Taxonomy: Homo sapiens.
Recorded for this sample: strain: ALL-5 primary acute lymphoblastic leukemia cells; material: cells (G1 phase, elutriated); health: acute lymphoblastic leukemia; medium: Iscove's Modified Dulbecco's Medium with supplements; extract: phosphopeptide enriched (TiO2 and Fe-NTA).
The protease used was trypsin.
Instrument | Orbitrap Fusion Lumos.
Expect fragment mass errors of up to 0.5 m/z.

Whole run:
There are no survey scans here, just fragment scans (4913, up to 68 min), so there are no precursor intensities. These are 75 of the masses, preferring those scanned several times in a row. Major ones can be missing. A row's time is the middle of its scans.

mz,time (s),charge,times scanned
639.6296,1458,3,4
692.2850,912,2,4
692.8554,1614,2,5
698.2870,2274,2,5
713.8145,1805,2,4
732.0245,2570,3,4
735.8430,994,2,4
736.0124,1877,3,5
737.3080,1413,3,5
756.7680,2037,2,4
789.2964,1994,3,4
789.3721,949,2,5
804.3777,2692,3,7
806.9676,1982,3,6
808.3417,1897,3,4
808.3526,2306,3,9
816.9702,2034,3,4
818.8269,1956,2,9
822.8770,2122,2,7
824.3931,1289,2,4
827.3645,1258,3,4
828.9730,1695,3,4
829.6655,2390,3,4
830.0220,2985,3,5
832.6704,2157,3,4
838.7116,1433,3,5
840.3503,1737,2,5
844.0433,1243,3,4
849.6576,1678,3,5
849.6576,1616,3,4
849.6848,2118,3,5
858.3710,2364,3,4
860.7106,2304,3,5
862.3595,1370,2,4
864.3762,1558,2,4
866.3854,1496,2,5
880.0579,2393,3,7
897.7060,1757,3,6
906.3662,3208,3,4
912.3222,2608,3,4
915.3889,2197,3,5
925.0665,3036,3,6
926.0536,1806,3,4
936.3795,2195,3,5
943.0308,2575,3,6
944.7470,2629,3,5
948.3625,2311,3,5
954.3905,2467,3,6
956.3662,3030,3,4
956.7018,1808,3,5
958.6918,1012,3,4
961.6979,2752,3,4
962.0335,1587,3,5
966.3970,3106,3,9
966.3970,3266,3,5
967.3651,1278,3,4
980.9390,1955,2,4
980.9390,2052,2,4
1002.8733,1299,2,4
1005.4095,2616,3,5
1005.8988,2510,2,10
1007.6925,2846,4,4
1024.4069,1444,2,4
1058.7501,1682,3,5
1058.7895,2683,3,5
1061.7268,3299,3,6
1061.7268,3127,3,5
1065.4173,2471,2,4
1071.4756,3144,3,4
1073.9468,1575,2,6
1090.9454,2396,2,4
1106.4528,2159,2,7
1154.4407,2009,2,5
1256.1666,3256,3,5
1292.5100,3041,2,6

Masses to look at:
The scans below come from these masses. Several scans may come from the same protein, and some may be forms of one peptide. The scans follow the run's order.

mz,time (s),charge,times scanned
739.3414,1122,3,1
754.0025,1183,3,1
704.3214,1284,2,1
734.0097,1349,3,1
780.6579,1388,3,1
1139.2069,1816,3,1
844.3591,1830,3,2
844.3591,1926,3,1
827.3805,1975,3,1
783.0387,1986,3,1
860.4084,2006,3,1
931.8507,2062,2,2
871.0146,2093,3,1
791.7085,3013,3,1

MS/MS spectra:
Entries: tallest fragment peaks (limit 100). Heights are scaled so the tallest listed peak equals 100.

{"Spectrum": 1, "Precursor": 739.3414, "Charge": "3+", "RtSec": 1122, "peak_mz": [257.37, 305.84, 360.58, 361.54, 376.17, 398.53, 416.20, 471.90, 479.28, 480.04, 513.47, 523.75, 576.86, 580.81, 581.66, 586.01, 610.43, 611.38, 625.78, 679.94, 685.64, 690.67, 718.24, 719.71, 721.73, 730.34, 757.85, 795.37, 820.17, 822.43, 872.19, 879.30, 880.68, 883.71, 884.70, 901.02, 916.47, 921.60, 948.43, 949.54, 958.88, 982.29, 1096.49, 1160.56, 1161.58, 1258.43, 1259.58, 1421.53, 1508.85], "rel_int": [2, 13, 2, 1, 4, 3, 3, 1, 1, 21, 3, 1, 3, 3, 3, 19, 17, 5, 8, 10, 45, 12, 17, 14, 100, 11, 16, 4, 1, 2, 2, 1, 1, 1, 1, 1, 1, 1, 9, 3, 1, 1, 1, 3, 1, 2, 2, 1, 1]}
What each peak is: y3++ at 305.84, y1 at 376.17, y5++ at 398.53, b2 at 416.20, y6++ at 480.04, y2 at 513.47, y8-H2O++ at 576.86, b10-H3PO4++ at 580.81, y8++ at 586.01, y3 at 610.43, y3 iso1 at 611.38, b12-H3PO4++ at 690.67, b5-NH3 at 718.24, y5 at 795.37, b6 at 822.43, b15-H3PO4++ at 872.19, b8-H3PO4 at 948.43, b8-H3PO4 iso1 at 949.54, b10-H3PO4 at 1160.56, b10-H3PO4 iso1 at 1161.58, b10 at 1258.43, b10 iso1 at 1259.58, b11 at 1421.53
Interpretation: (tmt)-ADM(ox)TASGS(ph)PDYGQPHK(tmt) (confidence 98%)
Source protein: Friend leukemia integration 1 transcription factor (FLI1, Q01543)

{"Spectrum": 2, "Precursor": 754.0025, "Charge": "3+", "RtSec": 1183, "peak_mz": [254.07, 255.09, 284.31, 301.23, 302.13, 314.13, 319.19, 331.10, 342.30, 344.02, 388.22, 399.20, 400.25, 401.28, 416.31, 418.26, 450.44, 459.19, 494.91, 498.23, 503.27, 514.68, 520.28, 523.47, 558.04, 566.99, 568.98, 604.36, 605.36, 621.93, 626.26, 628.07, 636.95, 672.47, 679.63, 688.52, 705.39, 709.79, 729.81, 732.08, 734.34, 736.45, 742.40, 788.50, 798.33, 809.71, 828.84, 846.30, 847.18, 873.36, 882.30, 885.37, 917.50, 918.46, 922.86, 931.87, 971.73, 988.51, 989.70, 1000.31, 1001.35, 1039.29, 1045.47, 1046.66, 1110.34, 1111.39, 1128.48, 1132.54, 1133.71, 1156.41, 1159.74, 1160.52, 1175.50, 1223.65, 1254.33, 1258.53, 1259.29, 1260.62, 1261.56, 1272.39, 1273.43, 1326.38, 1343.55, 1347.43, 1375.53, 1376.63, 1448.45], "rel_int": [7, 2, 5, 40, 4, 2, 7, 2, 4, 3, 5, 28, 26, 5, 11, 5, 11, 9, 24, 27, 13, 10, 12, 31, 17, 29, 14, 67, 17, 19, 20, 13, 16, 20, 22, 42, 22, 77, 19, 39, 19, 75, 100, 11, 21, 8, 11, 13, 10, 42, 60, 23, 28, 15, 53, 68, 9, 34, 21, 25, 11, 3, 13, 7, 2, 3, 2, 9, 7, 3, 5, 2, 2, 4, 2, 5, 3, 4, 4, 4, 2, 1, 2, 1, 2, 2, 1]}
What each peak is: y3-H3PO4 at 301.23, a2 at 388.22, y3 at 399.20, b2 at 416.31, b8++ at 494.91, y4 at 498.23, b3 at 503.27, b9++ at 523.47, b10-H2O++ at 558.04, b10++ at 566.99, b4 at 604.36, b4 iso1 at 605.36, b11-H2O++ at 621.93, y6 at 626.26, y13++ at 636.95, y14++ at 672.47, b12-H2O++ at 679.63, b12++ at 688.52, b13++ at 732.08, b6 at 788.50, y8 at 798.33, y17++ at 828.84, b16++ at 846.30, b17++ at 882.30, y9 at 885.37, b7 at 917.50, b7 iso1 at 918.46, y19++ at 922.86, b18++ at 931.87, b8 at 988.51, b8 iso1 at 989.70, y10 at 1000.31, y10 iso1 at 1001.35, b9 at 1045.47, b9 iso1 at 1046.66, y11-H2O at 1110.34, y11-NH3 at 1111.39, y11 at 1128.48, b10 at 1132.54, b10 iso1 at 1133.71, b11 at 1260.62, b11 iso1 at 1261.56, y13 at 1272.39, y13 iso1 at 1273.43, y14 at 1343.55, b12 at 1375.53, b12 iso1 at 1376.63
Interpretation: (tmt)-SVSTPSEAGSQDSGDGAVGS(ph)R (confidence 99%)
Source protein: Isoform 2B of Cytoplasmic dynein 1 intermediate chain 2 (DYNC1I2, Q13409-2) (or a close relative)

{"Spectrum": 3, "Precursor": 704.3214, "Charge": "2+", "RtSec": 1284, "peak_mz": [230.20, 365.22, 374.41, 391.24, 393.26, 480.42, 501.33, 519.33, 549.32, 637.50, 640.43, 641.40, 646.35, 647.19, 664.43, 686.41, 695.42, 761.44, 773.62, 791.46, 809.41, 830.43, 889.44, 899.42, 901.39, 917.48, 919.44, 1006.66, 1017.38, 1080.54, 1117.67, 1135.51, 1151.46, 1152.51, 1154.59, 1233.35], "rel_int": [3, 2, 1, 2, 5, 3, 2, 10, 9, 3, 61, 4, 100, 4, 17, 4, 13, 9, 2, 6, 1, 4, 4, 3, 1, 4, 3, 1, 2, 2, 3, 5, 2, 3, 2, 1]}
What each peak is: y3 at 391.24, b1 at 393.26, b2 at 480.42, y4-H2O at 501.33, y4 at 519.33, b3-H3PO4 at 549.32, precursor-H2O++ at 695.42, y6 at 761.44, b5-H3PO4 at 791.46, y7-H3PO4 at 830.43, b5 at 889.44, y8-H3PO4 at 917.48, b6-H3PO4 at 919.44, b7-H3PO4 at 1006.66, b8-H3PO4 at 1135.51
Interpretation: (tmt)-YSS(ph)LEQSER (confidence 98%)
Source protein: Snurportin-1 (SNUPN, O95149)

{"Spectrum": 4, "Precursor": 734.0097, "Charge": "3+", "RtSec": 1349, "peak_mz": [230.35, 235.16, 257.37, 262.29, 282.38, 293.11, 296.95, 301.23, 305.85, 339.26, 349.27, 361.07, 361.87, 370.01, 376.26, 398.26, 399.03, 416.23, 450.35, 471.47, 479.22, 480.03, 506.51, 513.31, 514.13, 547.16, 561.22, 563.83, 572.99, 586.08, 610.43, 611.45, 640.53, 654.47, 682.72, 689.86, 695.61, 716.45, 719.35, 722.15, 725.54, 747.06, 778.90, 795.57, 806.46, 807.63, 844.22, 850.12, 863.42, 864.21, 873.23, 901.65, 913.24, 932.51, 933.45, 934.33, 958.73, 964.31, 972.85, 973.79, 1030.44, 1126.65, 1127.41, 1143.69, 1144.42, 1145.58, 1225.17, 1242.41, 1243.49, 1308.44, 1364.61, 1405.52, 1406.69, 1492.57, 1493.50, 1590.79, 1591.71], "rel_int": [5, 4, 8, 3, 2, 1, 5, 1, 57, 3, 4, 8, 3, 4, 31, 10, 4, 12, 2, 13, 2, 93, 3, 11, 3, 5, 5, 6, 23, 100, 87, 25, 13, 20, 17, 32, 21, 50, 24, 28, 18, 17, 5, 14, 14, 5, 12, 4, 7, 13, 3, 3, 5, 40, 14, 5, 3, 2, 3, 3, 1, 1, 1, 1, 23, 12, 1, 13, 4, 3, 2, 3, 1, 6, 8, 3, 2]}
Compared with scan 1, the neutral mass is about 16.00 Da lighter. Recurring here: that scan's b2, y1, y2, y3, y3++, y6++ and y8++. Shifted by that mass: that scan's b6 to 806.46, b10 to 1242.41, b11 to 1405.52.
What each peak is: y2++ at 257.37, b1 at 301.23, y3++ at 305.85, y1 at 376.26, b2-H2O or y5++ at 398.26, b2 at 416.23, y6++ at 480.03, y2 at 513.31, y2 iso1 at 514.13, b3 at 547.16, b10-H3PO4++ at 572.99, y8++ at 586.08, y3 at 610.43, y3 iso1 at 611.45, b11-H3PO4++ at 654.47, b12-H3PO4++ at 682.72, b5 at 719.35, b13-H3PO4++ at 747.06, y5 or b14-H3PO4++ at 795.57, b6 at 806.46, b6 iso1 at 807.63, b14++ or y14-H3PO4++ at 844.22, b7 at 863.42, b15-H3PO4++ at 864.21, y15-H3PO4++ at 901.65, b8-H3PO4 at 932.51, b8-H3PO4 iso1 at 933.45, b8 at 1030.44, b9 at 1127.41, b10 at 1242.41, b10 iso1 at 1243.49, b12-H3PO4 at 1364.61, b11 at 1405.52, b11 iso1 at 1406.69, b13 at 1590.79, b13 iso1 at 1591.71
Interpretation: (tmt)-ADMTASGS(ph)PDYGQPHK(tmt) (confidence 98%)
Source protein: Friend leukemia integration 1 transcription factor (FLI1, Q01543)

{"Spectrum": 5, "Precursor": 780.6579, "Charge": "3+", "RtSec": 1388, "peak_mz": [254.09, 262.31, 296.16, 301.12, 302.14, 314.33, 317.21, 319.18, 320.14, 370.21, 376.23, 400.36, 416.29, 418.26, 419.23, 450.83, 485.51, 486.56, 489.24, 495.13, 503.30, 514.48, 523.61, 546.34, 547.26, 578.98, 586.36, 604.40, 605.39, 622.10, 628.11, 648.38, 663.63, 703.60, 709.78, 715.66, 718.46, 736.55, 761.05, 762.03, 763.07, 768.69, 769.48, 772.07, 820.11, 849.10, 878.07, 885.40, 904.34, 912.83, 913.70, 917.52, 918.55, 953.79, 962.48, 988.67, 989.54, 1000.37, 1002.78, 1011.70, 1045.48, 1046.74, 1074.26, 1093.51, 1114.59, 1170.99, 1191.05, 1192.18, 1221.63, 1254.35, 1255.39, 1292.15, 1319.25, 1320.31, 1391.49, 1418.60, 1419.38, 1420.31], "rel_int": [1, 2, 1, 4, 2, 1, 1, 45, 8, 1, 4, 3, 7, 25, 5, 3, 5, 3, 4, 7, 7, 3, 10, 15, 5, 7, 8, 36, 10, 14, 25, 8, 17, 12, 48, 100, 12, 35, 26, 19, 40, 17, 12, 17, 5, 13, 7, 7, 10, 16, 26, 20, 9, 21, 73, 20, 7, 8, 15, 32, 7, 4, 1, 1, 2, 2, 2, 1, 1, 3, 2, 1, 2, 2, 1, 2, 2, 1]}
Against scan 2, this peptide measures about 79.97 Da heavier. Shared peaks include scan 2's b3, b4, b7, b8, b9, b9++, y9 and y10.
What each peak is: y2 at 262.31, y3-H2O at 301.12, b1 at 317.21, y3 at 319.18, y4-H2O at 400.36, b2 at 416.29, y4 at 418.26, y4 iso1 at 419.23, y5 at 489.24, b3 at 503.30, b9++ at 523.61, y6 at 546.34, y6 iso1 at 547.26, b4-H2O at 586.36, b4 at 604.40, b4 iso1 at 605.39, b11-H3PO4++ at 622.10, y13-H3PO4++ at 628.11, y12++ at 648.38, y14-H3PO4++ at 663.63, y8 at 718.46, b13-H3PO4++ at 763.07, b15-H3PO4++ at 849.10, y9 at 885.40, b17-H3PO4++ at 912.83, b7 at 917.52, b7 iso1 at 918.55, b8 at 988.67, b8 iso1 at 989.54, y10 at 1000.37, b18++ at 1011.70, b9 at 1045.48, b10-H3PO4 at 1114.59
Interpretation: (tmt)-SVSTPSEAGS(ph)QDS(ph)GDGAVGSR (confidence 99%)
Source protein: Isoform 2B of Cytoplasmic dynein 1 intermediate chain 2 (DYNC1I2, Q13409-2) (or a close relative)

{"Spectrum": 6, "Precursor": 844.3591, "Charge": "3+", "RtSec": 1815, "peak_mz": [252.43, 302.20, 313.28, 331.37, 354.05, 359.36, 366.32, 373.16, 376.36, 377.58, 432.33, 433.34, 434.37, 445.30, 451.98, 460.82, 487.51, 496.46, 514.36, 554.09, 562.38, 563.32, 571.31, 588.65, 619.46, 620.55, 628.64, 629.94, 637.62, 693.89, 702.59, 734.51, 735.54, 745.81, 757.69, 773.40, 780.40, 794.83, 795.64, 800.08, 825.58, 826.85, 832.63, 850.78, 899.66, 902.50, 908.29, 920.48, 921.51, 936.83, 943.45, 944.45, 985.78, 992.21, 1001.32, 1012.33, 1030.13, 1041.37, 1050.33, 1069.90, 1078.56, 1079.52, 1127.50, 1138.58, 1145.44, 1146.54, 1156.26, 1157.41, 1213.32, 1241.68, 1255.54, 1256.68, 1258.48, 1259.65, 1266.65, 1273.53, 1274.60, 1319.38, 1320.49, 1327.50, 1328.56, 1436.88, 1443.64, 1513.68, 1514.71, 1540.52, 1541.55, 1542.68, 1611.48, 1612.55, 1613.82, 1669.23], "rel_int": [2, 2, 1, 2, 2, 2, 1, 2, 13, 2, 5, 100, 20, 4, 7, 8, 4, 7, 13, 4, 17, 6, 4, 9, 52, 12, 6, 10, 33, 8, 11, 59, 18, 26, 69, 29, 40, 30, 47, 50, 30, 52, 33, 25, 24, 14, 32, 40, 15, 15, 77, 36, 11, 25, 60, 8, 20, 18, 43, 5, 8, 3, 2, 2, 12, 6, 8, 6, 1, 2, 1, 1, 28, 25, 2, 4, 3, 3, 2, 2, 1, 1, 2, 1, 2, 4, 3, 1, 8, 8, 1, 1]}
What each peak is: y1-NH3 at 359.36, y1 at 376.36, y6++ at 432.33, y2 at 433.34, y2 iso1 at 434.37, b2 at 445.30, y7++ at 460.82, y8++ at 496.46, b3-H3PO4 at 514.36, y9++ at 554.09, y3 at 562.38, y3 iso1 at 563.32, y10-H3PO4++ at 588.65, y4 at 619.46, y4 iso1 at 620.55, b9++ at 629.94, y10++ at 637.62, y11++ at 693.89, y12-H3PO4++ at 702.59, y5 at 734.51, y5 iso1 at 735.54, y13-H3PO4++ at 745.81, b12-H3PO4++ at 757.69, b5 at 780.40, y13++ at 794.83, b14-H3PO4++ at 850.78, b14++ at 899.66, y7-H2O at 902.50, b15-H3PO4++ at 908.29, y7 at 920.48, y7 iso1 at 921.51, b16-H3PO4++ at 936.83, b6 at 943.45, b6 iso1 at 944.45, b16++ at 985.78, b17-H3PO4++ at 1001.32, b17++ at 1050.33, b18++ at 1078.56, b8 at 1145.44, b8 iso1 at 1146.54, b9 at 1258.48, b9 iso1 at 1259.65, y10 at 1273.53, y10 iso1 at 1274.60, b12-H3PO4 at 1513.68, b11 at 1540.52, b11 iso1 at 1541.55
Interpretation: (tmt)-TNS(ph)PAYSDIS(ph)DAGEDGEGK(tmt) (confidence 98%)
Source protein: Zinc finger protein 609 (ZNF609, O15014)

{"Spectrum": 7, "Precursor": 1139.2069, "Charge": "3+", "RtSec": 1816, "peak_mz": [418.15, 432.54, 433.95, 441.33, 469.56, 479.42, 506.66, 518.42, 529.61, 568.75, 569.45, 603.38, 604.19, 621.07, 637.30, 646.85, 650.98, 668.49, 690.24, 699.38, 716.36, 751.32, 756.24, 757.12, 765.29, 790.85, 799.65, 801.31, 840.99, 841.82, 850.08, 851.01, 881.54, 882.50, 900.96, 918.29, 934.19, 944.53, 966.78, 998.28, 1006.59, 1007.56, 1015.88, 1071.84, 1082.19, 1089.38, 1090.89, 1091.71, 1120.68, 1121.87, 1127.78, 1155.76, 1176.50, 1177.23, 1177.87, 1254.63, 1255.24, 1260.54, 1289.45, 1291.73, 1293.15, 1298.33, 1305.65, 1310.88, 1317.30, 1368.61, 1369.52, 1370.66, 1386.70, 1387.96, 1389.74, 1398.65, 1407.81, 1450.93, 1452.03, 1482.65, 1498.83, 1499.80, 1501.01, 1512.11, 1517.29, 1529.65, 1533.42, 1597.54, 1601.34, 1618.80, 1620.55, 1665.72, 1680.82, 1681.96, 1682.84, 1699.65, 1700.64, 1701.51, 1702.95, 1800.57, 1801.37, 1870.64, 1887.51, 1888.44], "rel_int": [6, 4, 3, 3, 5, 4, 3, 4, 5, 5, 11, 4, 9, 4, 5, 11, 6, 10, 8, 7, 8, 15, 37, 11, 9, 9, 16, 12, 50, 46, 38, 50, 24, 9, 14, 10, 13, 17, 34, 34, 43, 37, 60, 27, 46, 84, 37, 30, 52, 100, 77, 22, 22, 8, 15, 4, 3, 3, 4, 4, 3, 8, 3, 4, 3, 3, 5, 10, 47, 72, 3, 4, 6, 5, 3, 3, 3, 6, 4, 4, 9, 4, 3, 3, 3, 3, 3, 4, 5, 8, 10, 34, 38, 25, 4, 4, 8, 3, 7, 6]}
What each peak is: y3 at 418.15, y5 at 604.19, b12-H3PO4++ at 716.36, b12++ at 765.29, b5 at 801.31, y16++ or b14-H2O++ at 850.08, y17++ at 900.96, y18++ at 944.53, b17-H3PO4++ at 966.78, b17-H2O++ at 1006.59, b17++ at 1015.88, b19-H3PO4++ at 1071.84, y10 at 1089.38, b19++ at 1120.68, y11 at 1176.50, y12 at 1289.45, y13-H2O at 1368.61, y13-NH3 at 1369.52, y13 at 1386.70, b27-H3PO4++ at 1450.93, b27++ at 1499.80, b14-H3PO4 at 1618.80, y16 at 1699.65, y16 iso1 at 1700.64
Interpretation: (tmt)-RNSVDTATS(ph)SSLSTPSEPLSPTSSLGEERN (confidence 30%); else (tmt)-RNSVDTATSS(ph)SLSTPSEPLSPTSSLGEERN (confidence 20%); else (tmt)-RNSVDTATSSS(ph)LSTPSEPLSPTSSLGEERN (confidence 15%); else (tmt)-RNS(ph)VDTATSSSLSTPSEPLSPTSSLGEERN (confidence 5%)
Source protein: Glycogen [starch] synthase, muscle (GYS1, P13807), if the peptide is right

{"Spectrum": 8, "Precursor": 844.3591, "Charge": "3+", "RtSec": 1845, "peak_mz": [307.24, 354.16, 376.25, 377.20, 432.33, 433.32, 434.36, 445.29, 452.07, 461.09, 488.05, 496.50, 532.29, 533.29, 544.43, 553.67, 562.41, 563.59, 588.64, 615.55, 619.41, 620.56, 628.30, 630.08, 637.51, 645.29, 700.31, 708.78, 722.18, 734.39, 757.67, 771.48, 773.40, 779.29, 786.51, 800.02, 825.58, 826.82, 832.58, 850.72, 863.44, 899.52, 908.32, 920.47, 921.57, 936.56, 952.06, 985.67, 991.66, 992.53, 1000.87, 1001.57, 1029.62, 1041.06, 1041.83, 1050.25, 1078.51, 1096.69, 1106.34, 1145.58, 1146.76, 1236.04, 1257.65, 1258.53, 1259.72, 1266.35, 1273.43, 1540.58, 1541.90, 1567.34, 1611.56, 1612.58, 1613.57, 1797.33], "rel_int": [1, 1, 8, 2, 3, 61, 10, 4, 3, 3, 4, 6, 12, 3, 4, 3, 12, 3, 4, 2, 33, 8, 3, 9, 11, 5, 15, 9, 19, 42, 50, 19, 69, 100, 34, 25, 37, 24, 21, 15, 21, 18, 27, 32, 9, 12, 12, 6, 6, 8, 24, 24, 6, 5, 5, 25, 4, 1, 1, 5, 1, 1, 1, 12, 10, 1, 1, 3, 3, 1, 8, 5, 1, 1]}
What each peak is: y1 at 376.25, y1 iso1 at 377.20, y6++ at 432.33, y2 at 433.32, y2 iso1 at 434.36, b2 at 445.29, y8++ at 496.50, b3 at 532.29, b3 iso1 at 533.29, y3-H2O at 544.43, y9++ at 553.67, y3 at 562.41, y3 iso1 at 563.59, y4 at 619.41, y4 iso1 at 620.56, y10-H2O++ at 628.30, b9++ at 630.08, y10++ at 637.51, y11-H3PO4++ at 645.29, b5 at 700.31, b11-H3PO4++ at 722.18, y5 at 734.39, b12-H3PO4++ at 757.67, b14-H3PO4++ at 850.72, y6 at 863.44, b14++ at 899.52, b15-H3PO4++ or y14-NH3++ at 908.32, y7 at 920.47, y7 iso1 at 921.57, b16-H3PO4++ at 936.56, y15++ at 952.06, b16++ at 985.67, b17-H3PO4++ or y16++ at 1000.87, b18-H3PO4++ at 1029.62, b17-H2O++ at 1041.06, b17++ at 1050.25, b18++ at 1078.51, b8 at 1145.58, b8 iso1 at 1146.76, b9 at 1258.53, b9 iso1 at 1259.72, y10 at 1273.43, b11 at 1540.58, b12 at 1611.56, b12 iso1 at 1612.58
Interpretation: (tmt)-TNSPAY(ph)SDIS(ph)DAGEDGEGK(tmt) (confidence 45%); else (tmt)-TNSPAYS(ph)DIS(ph)DAGEDGEGK(tmt) (confidence 45%); else (tmt)-TNS(ph)PAYSDIS(ph)DAGEDGEGK(tmt) (confidence 5%)
Source protein: Zinc finger protein 609 (ZNF609, O15014)

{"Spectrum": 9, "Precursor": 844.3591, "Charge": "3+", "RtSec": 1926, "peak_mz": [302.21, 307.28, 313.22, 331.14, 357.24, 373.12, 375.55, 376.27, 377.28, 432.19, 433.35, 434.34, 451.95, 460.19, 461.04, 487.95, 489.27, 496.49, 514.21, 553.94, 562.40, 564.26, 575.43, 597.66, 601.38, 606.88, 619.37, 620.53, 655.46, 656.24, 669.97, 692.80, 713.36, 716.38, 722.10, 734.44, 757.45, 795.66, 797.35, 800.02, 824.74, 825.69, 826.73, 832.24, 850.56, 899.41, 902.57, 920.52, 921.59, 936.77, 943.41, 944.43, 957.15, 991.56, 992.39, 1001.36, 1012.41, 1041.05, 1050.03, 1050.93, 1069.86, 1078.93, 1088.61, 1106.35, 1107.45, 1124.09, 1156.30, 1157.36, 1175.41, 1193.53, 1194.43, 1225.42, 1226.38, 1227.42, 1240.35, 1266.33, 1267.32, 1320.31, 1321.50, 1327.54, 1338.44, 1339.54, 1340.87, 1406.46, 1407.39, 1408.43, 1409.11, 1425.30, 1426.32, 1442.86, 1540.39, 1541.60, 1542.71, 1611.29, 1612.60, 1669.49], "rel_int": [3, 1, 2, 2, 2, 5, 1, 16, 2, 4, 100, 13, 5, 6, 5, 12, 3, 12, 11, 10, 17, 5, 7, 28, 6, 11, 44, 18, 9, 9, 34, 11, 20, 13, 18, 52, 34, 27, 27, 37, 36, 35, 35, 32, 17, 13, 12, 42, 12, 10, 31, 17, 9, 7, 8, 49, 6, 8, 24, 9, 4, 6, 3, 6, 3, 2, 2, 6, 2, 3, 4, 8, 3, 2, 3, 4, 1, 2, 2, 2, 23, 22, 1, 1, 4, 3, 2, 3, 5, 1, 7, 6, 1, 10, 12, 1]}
Same precursor as scan 6, but 2 min later. A modification may sit on another residue here, which would move the fragments between the two sites. The peaks in common include that scan's y2, y3, y4, y5, y6++, y7, y8++ and y9++.
What each peak is: b1 at 331.14, y1 at 376.27, y1 iso1 at 377.28, y6++ at 432.19, y2 at 433.35, y2 iso1 at 434.34, y8++ at 496.49, y9++ at 553.94, y3 at 562.40, y10++ at 597.66, y4-H2O at 601.38, y4 at 619.37, y4 iso1 at 620.53, b9++ at 669.97, b10++ at 713.36, y5-H2O at 716.38, b11-H3PO4++ at 722.10, y5 at 734.44, b12-H3PO4++ at 757.45, b12-H2O++ at 797.35, b14-H3PO4++ at 850.56, b14++ at 899.41, y7-H2O at 902.57, y7 at 920.52, y7 iso1 at 921.59, b16-H3PO4++ at 936.77, b6 at 943.41, b6 iso1 at 944.43, b15++ at 957.15, y8 at 991.56, b17-H3PO4++ at 1001.36, b7-H3PO4 at 1012.41, b17-H2O++ at 1041.05, b17++ at 1050.03, y9-H2O at 1088.61, y10 at 1193.53, b8 at 1225.42, b8 iso1 at 1226.38, b9-NH3 at 1321.50, b10-H3PO4 at 1327.54, b9 at 1338.44, b9 iso1 at 1339.54
Interpretation: (tmt)-TNS(ph)PAYS(ph)DISDAGEDGEGK(tmt) (confidence 85%); else (tmt)-TNS(ph)PAY(ph)SDISDAGEDGEGK(tmt) (confidence 10%)
Source protein: Zinc finger protein 609 (ZNF609, O15014)

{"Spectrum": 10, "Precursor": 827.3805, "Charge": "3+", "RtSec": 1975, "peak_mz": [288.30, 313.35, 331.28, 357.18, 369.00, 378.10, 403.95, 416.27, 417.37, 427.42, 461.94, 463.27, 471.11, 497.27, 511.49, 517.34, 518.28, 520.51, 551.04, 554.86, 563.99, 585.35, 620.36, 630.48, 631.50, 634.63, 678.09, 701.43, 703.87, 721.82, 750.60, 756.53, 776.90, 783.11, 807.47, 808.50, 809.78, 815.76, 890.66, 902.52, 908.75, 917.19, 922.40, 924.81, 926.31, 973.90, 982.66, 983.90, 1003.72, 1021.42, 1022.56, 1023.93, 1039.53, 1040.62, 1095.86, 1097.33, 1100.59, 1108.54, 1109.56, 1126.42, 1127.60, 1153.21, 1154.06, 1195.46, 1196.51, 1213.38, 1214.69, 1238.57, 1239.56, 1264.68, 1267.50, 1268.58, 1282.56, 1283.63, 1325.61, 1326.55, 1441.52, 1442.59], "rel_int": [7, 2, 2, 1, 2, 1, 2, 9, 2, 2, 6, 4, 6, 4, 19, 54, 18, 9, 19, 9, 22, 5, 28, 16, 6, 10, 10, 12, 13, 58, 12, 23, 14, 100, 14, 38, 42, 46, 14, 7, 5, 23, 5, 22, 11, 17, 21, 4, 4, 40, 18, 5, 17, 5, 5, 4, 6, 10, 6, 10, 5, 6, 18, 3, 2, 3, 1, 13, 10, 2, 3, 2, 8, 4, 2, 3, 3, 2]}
What each peak is: y2 at 288.30, b1 at 331.28, y3 at 416.27, y3 iso1 at 417.37, y4 at 517.34, y4 iso1 at 518.28, b8++ at 520.51, y10++ at 551.04, b9++ at 563.99, y11-H3PO4++ at 585.35, y5 at 630.48, y5 iso1 at 631.50, y11++ at 634.63, y12++ at 678.09, y6 at 701.43, y13++ at 721.82, b15++ at 890.66, y8 at 902.52, b16-H2O++ at 917.19, b7-H2O at 922.40, b16++ at 926.31, b17++ at 982.66, b8-H2O at 1021.42, b8-H2O iso1 at 1022.56, b8 at 1039.53, b8 iso1 at 1040.62, y10 at 1100.59, b9-H2O at 1108.54, b9 at 1126.42, b9 iso1 at 1127.60, b10 at 1213.38, y11 at 1267.50, y11 iso1 at 1268.58, b11-H3PO4 at 1282.56, b11-H3PO4 iso1 at 1283.63, y13 at 1441.52, y13 iso1 at 1442.59
Interpretation: (tmt)-TGSS(ph)PNSVSSS(ph)PTNSAITQLR (confidence 65%); else (tmt)-TGS(ph)SPNSVSSS(ph)PTNSAITQLR (confidence 25%)
Source protein: Zinc finger E-box-binding homeobox 2 (ZEB2, O60315)

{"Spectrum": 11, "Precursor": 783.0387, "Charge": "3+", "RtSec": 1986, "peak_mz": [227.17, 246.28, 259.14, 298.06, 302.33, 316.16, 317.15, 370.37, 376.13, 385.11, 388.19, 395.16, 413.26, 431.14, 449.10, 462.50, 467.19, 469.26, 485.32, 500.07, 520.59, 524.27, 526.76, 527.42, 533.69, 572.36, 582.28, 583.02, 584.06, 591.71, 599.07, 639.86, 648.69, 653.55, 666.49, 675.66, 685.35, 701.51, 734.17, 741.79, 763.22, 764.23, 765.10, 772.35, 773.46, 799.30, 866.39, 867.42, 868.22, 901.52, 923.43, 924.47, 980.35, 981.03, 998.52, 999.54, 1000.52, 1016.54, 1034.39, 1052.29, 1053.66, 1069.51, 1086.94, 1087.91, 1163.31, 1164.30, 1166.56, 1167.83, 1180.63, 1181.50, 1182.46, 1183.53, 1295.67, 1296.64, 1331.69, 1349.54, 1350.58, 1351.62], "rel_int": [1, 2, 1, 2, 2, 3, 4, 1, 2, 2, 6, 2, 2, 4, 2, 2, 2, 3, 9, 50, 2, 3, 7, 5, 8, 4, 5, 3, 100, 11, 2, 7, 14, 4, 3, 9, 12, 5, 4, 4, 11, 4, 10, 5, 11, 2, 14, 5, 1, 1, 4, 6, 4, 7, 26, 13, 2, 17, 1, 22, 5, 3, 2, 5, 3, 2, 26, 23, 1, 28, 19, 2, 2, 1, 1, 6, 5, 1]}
What each peak is: y3 at 317.15, y4 at 388.19, b3-H3PO4 at 485.32, y10++ at 500.07, y6 at 572.36, b4-H3PO4 at 582.28, y12++ at 584.06, y13++ at 648.69, b11++ at 675.66, y8 at 772.35, b6 at 866.39, b6 iso1 at 867.42, b7 at 923.43, y10 at 998.52, y10 iso1 at 999.54, b8 at 1052.29, y11 at 1069.51, b20++ at 1086.94, y12 at 1166.56, b9 at 1181.50, b9 iso1 at 1182.46, y13 at 1295.67, y13 iso1 at 1296.64, b11 at 1349.54, b11 iso1 at 1350.58
Interpretation: (tmt)-ATT(ph)PADGEEPAPEAEALAAAR (confidence 85%); else (tmt)-AT(ph)TPADGEEPAPEAEALAAAR (confidence 15%)
Source protein: EKC/KEOPS complex subunit TP53RK (TP53RK, Q96S44)

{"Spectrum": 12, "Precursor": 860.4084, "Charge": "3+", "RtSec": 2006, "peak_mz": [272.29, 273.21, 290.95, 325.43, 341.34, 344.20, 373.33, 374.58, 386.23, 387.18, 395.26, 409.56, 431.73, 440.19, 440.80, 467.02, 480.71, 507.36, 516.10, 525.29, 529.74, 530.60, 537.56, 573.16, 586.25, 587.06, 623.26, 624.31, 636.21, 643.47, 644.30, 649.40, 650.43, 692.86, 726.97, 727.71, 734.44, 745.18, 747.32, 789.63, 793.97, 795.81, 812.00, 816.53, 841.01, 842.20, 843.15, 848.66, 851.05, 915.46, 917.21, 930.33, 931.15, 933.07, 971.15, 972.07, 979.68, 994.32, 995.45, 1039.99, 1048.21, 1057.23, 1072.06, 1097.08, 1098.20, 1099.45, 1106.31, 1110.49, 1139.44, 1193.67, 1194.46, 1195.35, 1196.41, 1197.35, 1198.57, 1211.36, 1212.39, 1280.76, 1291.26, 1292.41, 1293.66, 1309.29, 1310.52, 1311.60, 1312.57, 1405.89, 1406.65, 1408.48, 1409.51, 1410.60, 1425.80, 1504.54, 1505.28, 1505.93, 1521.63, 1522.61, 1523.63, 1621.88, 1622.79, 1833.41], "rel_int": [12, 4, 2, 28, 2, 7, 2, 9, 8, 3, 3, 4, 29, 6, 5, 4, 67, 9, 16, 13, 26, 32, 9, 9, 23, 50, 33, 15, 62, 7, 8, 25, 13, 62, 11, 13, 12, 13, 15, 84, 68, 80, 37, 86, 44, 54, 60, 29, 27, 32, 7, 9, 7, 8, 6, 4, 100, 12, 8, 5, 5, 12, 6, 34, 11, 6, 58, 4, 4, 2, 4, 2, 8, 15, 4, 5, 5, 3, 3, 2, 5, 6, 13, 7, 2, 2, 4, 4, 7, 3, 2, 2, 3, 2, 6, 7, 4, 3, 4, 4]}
What each peak is: y2 at 272.29, b4-H3PO4++ at 325.43, y3-H3PO4 at 341.34, b4++ at 374.58, b1 at 386.23, b1 iso1 at 387.18, b6-H3PO4++ or y7-H2O++ at 431.73, y7++ at 440.80, b7-H3PO4++ or b6++ at 480.71, y5-H3PO4 at 525.29, b7++ at 529.74, b8-H3PO4++ at 537.56, b8++ at 586.25, b9-H3PO4++ at 587.06, y5 at 623.26, y5 iso1 at 624.31, b9++ at 636.21, b10-H3PO4++ at 643.47, b4-H3PO4 at 649.40, b4-H3PO4 iso1 at 650.43, b10++ at 692.86, b11-H2O++ at 726.97, b4 at 747.32, y16++ at 917.21, b15-H3PO4++ at 930.33, y8 at 994.32, y8 iso1 at 995.45, y18-H2O++ at 1039.99, y10 at 1196.41, y12-H3PO4 at 1310.52, y12-H3PO4 iso1 at 1311.60, y12 at 1408.48, y13 at 1521.63
Interpretation: (tmt)-RPPS(ph)PDVIVLSDNEQPSS(ph)PR (confidence 80%); else (tmt)-RPPS(ph)PDVIVLSDNEQPS(ph)SPR (confidence 20%)
Source protein: Transcriptional repressor p66-alpha (GATAD2A, Q86YP4)

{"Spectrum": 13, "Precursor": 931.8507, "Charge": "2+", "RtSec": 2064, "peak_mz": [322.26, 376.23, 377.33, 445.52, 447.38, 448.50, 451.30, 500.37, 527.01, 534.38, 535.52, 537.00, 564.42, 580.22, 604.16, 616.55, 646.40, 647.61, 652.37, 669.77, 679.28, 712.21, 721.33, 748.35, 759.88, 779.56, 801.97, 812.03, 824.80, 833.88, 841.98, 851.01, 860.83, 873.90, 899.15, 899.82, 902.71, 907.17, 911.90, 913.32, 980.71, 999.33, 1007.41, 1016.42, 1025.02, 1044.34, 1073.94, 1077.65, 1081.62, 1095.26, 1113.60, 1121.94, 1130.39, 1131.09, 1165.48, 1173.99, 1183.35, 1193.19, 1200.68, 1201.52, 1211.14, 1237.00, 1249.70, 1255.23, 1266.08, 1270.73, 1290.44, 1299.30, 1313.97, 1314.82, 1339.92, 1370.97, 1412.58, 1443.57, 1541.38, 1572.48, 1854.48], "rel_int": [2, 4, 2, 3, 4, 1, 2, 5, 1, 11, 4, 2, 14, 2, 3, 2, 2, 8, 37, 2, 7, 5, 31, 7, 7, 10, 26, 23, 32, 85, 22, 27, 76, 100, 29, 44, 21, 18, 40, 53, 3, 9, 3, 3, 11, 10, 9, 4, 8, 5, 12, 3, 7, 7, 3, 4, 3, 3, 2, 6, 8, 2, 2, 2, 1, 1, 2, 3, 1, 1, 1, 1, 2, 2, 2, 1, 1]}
What each peak is: y2 at 322.26, y3 at 451.30, y4 at 564.42, b3 at 652.37, y5 at 679.28, b4-H3PO4 at 721.33, y6-H3PO4 at 748.35, b6-H2O at 999.33, y8 at 1044.34, y9-H3PO4 at 1113.60, b8-H3PO4 at 1201.52, b8 at 1299.30, b9 at 1412.58, b10-H3PO4 at 1443.57, b10 at 1541.38
Interpretation: (tmt)-FC(cam)DS(ph)PTS(ph)DLEM(ox)R (confidence 60%); else (tmt)-FC(cam)DS(ph)PT(ph)SDLEM(ox)R (confidence 30%)
Source protein: Zinc finger protein 609 (ZNF609, O15014)

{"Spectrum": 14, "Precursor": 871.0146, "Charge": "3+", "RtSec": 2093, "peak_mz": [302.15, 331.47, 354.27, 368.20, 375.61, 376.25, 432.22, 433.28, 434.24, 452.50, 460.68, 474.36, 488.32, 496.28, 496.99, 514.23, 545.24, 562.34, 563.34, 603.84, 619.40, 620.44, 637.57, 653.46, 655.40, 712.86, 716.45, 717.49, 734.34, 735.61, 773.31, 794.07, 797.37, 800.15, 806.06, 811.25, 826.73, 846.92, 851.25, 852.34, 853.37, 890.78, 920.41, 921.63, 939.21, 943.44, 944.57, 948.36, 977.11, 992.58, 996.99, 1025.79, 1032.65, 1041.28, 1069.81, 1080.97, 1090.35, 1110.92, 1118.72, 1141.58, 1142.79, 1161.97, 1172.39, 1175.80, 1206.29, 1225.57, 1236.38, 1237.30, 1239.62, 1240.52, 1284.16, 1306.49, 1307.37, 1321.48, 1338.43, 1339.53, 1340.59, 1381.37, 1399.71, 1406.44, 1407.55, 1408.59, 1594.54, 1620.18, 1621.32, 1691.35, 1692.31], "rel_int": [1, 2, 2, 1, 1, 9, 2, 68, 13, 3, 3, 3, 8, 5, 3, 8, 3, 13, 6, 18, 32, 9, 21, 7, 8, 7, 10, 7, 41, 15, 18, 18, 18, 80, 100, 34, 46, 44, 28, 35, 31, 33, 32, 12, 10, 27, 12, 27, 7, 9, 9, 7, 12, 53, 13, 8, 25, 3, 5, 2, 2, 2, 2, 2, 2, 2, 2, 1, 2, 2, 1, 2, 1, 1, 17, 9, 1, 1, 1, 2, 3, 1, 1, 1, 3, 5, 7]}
Compared with scan 6, the neutral mass is about 79.97 Da heavier. Recurring here: scan 6's y3, y4, y5, y6++, y7, y7++, y8++ and y10++. Moved by the same mass, divided by the ion's charge: scan 6's b8 to 1225.57, b9 to 1338.43, b14++ to 939.21, b16++ to 1025.79, b17++ to 1090.35.
What each peak is: y1 at 376.25, y6++ at 432.22, y2 at 433.28, y2 iso1 at 434.24, y7++ at 460.68, y8++ at 496.28, b3-H3PO4 at 514.23, y3 at 562.34, y3 iso1 at 563.34, y4 at 619.40, y4 iso1 at 620.44, y10++ at 637.57, y5-H2O at 716.45, y5 at 734.34, b12-H3PO4++ at 797.37, b11++ at 811.25, b14-H3PO4++ at 890.78, y7 at 920.41, b14++ at 939.21, b6 at 943.44, b6 iso1 at 944.57, b15++ at 996.99, b16++ at 1025.79, b17-H3PO4++ at 1041.28, b18-H3PO4++ at 1069.81, b17-H2O++ at 1080.97, b17++ at 1090.35, b8 at 1225.57, b9-H3PO4 at 1240.52, b9 at 1338.43, b9 iso1 at 1339.53, b10-H3PO4 at 1407.55, b10-H3PO4 iso1 at 1408.59
Interpretation: (tmt)-TNS(ph)PAYS(ph)DIS(ph)DAGEDGEGK(tmt) (confidence 75%); else (tmt)-TNS(ph)PAY(ph)SDIS(ph)DAGEDGEGK(tmt) (confidence 10%); else (tmt)-T(ph)NSPAYS(ph)DIS(ph)DAGEDGEGK(tmt) (confidence 5%)
Source protein: Zinc finger protein 609 (ZNF609, O15014)

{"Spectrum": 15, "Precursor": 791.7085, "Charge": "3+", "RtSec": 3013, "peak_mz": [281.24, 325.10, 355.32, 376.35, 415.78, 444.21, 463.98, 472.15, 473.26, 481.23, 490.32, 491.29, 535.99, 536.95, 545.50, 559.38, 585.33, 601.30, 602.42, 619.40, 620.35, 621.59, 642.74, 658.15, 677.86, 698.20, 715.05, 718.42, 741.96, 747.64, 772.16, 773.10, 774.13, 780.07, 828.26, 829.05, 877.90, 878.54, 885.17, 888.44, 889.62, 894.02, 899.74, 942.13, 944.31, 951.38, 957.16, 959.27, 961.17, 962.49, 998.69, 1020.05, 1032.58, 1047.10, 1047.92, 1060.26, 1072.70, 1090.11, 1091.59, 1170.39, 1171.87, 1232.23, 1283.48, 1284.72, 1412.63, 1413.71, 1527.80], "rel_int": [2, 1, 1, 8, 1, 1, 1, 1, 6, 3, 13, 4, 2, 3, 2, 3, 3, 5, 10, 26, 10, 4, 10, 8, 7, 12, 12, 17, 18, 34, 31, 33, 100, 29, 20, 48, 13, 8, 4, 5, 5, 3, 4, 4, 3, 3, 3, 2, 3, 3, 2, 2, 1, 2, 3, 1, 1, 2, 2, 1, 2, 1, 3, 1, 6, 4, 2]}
What each peak is: y1 at 376.35, y2-NH3 at 473.26, y6++ at 481.23, y2 at 490.32, y2 iso1 at 491.29, b3 at 559.38, y3-H2O at 601.30, y8++ at 602.42, y3 at 619.40, y3 iso1 at 620.35, b9++ at 642.74, b10-H2O++ or b10-NH3++ at 698.20, b11-H3PO4++ at 715.05, y4 at 718.42, b12++ at 828.26, b13++ at 877.90, b6 at 888.44, b9 at 1283.48, b10 at 1412.63, b10 iso1 at 1413.71
Interpretation: (tmt)-DVDSEIS(ph)DLENEVENK(tmt) (confidence 85%); else (tmt)-DVDS(ph)EISDLENEVENK(tmt) (confidence 15%)
Source protein: Structural maintenance of chromosomes protein 6 (SMC6, Q96SB8)

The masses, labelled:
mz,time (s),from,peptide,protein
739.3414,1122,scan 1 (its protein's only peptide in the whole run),(tmt)-ADM(ox)TASGS(ph)PDYGQPHK(tmt),FLI1 (rests on one peptide)
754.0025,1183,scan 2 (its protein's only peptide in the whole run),(tmt)-SVSTPSEAGSQDSGDGAVGS(ph)R,DYNC1I2 (or a close relative) (rests on one peptide)
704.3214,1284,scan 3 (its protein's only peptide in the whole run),(tmt)-YSS(ph)LEQSER,SNUPN (rests on one peptide)
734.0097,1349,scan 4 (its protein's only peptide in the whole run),(tmt)-ADMTASGS(ph)PDYGQPHK(tmt),FLI1 (rests on one peptide)
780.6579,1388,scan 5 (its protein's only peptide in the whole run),(tmt)-SVSTPSEAGS(ph)QDS(ph)GDGAVGSR,DYNC1I2 (or a close relative) (rests on one peptide)
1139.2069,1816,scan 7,(tmt)-RNSVDTATS(ph)SSLSTPSEPLSPTSSLGEERN (only a guess),"GYS1, if the peptide is right"
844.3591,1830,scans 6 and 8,(tmt)-TNS(ph)PAYSDIS(ph)DAGEDGEGK(tmt),ZNF609
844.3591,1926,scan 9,(tmt)-TNS(ph)PAYS(ph)DISDAGEDGEGK(tmt) (site uncertain),ZNF609
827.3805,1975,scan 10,(tmt)-TGSS(ph)PNSVSSS(ph)PTNSAITQLR (site uncertain),ZEB2
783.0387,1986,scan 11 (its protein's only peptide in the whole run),(tmt)-ATT(ph)PADGEEPAPEAEALAAAR (site uncertain),TP53RK (rests on one peptide)
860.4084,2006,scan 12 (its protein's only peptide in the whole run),(tmt)-RPPS(ph)PDVIVLSDNEQPSS(ph)PR (site uncertain),GATAD2A (rests on one peptide)
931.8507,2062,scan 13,(tmt)-FC(cam)DS(ph)PTS(ph)DLEM(ox)R (site uncertain),ZNF609
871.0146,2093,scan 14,(tmt)-TNS(ph)PAYS(ph)DIS(ph)DAGEDGEGK(tmt) (site uncertain),ZNF609
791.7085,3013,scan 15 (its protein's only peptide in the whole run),(tmt)-DVDSEIS(ph)DLENEVENK(tmt) (site uncertain),SMC6 (rests on one peptide)

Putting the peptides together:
- Scans 6, 8, 9, 13 and 14: 2 peptides of Zinc finger protein 609 (ZNF609, O15014). These scans cover residues 355-366 and 840-858 of its 1411 residues.